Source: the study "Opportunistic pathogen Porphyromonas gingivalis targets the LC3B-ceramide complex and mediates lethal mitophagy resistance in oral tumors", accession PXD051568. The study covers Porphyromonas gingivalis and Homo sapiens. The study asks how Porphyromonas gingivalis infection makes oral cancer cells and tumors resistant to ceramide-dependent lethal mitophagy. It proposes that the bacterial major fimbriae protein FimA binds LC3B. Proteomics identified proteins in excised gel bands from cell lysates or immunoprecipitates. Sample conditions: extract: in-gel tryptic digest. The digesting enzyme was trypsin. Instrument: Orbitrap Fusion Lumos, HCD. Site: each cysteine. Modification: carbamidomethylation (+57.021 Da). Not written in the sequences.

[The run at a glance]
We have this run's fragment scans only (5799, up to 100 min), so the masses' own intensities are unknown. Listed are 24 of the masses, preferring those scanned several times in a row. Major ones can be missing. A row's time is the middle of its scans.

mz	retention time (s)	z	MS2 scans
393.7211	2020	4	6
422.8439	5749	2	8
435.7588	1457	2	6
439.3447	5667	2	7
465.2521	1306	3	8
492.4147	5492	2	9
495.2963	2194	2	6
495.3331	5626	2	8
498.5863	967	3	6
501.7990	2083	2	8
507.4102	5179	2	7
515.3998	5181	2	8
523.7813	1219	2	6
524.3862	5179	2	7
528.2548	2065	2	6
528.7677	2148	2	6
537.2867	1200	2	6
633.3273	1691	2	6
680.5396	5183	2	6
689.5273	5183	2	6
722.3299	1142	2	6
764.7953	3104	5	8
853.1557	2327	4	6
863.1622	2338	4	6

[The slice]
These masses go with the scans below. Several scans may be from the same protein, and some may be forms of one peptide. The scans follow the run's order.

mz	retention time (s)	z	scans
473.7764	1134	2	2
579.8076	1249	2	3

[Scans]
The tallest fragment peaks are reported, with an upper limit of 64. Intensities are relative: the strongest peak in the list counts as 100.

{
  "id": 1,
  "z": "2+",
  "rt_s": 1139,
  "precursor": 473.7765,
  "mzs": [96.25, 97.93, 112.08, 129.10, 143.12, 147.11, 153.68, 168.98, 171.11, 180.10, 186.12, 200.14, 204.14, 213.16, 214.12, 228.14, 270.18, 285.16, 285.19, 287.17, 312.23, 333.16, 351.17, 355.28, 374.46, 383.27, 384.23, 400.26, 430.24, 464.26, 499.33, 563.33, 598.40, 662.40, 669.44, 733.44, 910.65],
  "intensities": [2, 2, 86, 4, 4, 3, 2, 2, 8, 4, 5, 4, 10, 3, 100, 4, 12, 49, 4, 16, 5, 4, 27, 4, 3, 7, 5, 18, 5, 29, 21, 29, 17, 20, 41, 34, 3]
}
Peptide: GK[+27.9949]AVVLM[+15.9949]GK
How sure: 0.85
Other candidates: -
From: Large ribosomal subunit protein uL10 (RPLP0, P05388)
What each peak is: 214.12 -> b2 | 285.16 -> b3 | 669.44 -> y7-CH4SO | 733.44 -> y7 | 563.33 -> y5 | 464.26 -> y4 | 351.17 -> y3 | 499.33 -> y5-CH4SO | 662.40 -> y6 | 400.26 -> y4-CH4SO | 598.40 -> y6-CH4SO | 287.17 -> y3-CH4SO | 270.18 -> internal AVV | 204.14 -> y2 | 171.11 -> internal AV | 383.27 -> internal AVVL | 186.12 -> a2 | 384.23 -> b4 | 312.23 -> internal VVL | 143.12 -> internal AV-CO | 200.14 -> internal K[+27.9949]A-CO | 228.14 -> internal K[+27.9949]A | 333.16 -> y3-H2O | 129.10 -> y1-H2O | 147.11 -> y1 | 213.16 -> internal VL

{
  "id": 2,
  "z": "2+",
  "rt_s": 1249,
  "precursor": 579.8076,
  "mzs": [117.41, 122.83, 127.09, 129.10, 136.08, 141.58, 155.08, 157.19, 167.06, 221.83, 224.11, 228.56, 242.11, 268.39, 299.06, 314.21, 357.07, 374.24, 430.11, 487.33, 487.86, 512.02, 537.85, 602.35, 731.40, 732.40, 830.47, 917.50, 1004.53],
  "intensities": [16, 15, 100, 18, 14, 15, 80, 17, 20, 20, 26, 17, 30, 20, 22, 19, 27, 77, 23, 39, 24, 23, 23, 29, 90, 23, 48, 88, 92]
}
Peptide: GPSSVEDIK[+27.9949]AK
How sure: 0.80
Other candidates: GPSSVEDIKAK[+27.9949], 0.10
From: Nucleophosmin (NPM1, P06748)
What each peak is for the leading candidate: 127.09 -> a2 | 1004.53 -> y9 | 731.40 -> y6 | 917.50 -> y8 | 155.08 -> b2 | 374.24 -> y3 | 830.47 -> y7 | 487.33 -> y4 | 242.11 -> b3 | 602.35 -> y5 | 224.11 -> b3-H2O | 129.10 -> y1-H2O

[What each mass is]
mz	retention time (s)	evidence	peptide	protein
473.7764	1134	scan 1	GK[+27.9949]AVVLM[+15.9949]GK	RPLP0
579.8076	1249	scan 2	GPSSVEDIK[+27.9949]AK (site uncertain)	NPM1